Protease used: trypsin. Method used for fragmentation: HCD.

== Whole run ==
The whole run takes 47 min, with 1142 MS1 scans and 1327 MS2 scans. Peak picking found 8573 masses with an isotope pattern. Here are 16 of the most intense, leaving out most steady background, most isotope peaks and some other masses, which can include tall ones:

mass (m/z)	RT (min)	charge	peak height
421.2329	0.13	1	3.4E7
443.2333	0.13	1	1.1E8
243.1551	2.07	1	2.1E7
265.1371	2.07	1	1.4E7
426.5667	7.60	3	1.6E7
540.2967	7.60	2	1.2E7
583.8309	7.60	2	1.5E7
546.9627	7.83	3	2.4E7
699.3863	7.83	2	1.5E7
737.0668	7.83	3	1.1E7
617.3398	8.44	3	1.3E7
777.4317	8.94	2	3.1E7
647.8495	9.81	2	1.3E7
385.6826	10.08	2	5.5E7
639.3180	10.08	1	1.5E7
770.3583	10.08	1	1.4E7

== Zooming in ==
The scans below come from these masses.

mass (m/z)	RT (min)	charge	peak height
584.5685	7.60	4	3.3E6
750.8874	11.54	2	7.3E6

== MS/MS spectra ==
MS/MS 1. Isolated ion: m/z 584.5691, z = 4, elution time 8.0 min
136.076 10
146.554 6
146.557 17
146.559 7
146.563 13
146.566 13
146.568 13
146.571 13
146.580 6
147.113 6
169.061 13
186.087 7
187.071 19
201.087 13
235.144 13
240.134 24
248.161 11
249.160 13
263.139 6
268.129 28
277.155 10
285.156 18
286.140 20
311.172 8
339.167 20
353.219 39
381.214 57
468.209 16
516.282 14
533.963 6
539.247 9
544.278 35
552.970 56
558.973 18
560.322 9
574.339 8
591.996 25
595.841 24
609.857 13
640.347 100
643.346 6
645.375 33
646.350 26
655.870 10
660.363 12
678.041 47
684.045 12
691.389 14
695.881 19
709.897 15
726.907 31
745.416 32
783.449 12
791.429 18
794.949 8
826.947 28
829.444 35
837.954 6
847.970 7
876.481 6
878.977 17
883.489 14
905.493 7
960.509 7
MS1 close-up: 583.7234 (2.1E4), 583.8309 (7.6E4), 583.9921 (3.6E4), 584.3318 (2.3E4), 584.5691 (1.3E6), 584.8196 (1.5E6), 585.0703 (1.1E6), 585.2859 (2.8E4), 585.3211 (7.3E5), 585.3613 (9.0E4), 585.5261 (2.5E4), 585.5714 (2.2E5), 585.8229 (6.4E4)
What each peak is: none made
Candidate: no peptide assigned

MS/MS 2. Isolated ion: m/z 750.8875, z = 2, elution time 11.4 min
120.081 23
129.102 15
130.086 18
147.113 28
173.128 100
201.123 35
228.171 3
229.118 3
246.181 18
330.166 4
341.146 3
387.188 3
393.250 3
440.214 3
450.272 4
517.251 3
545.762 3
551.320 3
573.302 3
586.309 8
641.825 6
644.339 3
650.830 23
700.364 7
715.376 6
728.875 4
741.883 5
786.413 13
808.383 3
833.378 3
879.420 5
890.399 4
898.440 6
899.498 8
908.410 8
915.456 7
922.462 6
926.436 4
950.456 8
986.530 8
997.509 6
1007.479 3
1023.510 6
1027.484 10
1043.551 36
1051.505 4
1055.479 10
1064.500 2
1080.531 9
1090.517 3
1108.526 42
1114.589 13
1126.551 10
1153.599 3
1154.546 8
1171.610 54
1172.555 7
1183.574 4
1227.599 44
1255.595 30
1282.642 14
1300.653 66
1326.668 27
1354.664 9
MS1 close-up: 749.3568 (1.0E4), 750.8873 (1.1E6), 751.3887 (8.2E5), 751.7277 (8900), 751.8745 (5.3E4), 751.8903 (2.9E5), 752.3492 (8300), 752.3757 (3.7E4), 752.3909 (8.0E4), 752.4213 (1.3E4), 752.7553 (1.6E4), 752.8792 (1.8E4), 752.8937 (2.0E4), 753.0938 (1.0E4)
What each peak is: none made
Candidate: no peptide assigned

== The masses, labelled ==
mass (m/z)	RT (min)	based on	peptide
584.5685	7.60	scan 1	unknown
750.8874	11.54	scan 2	unknown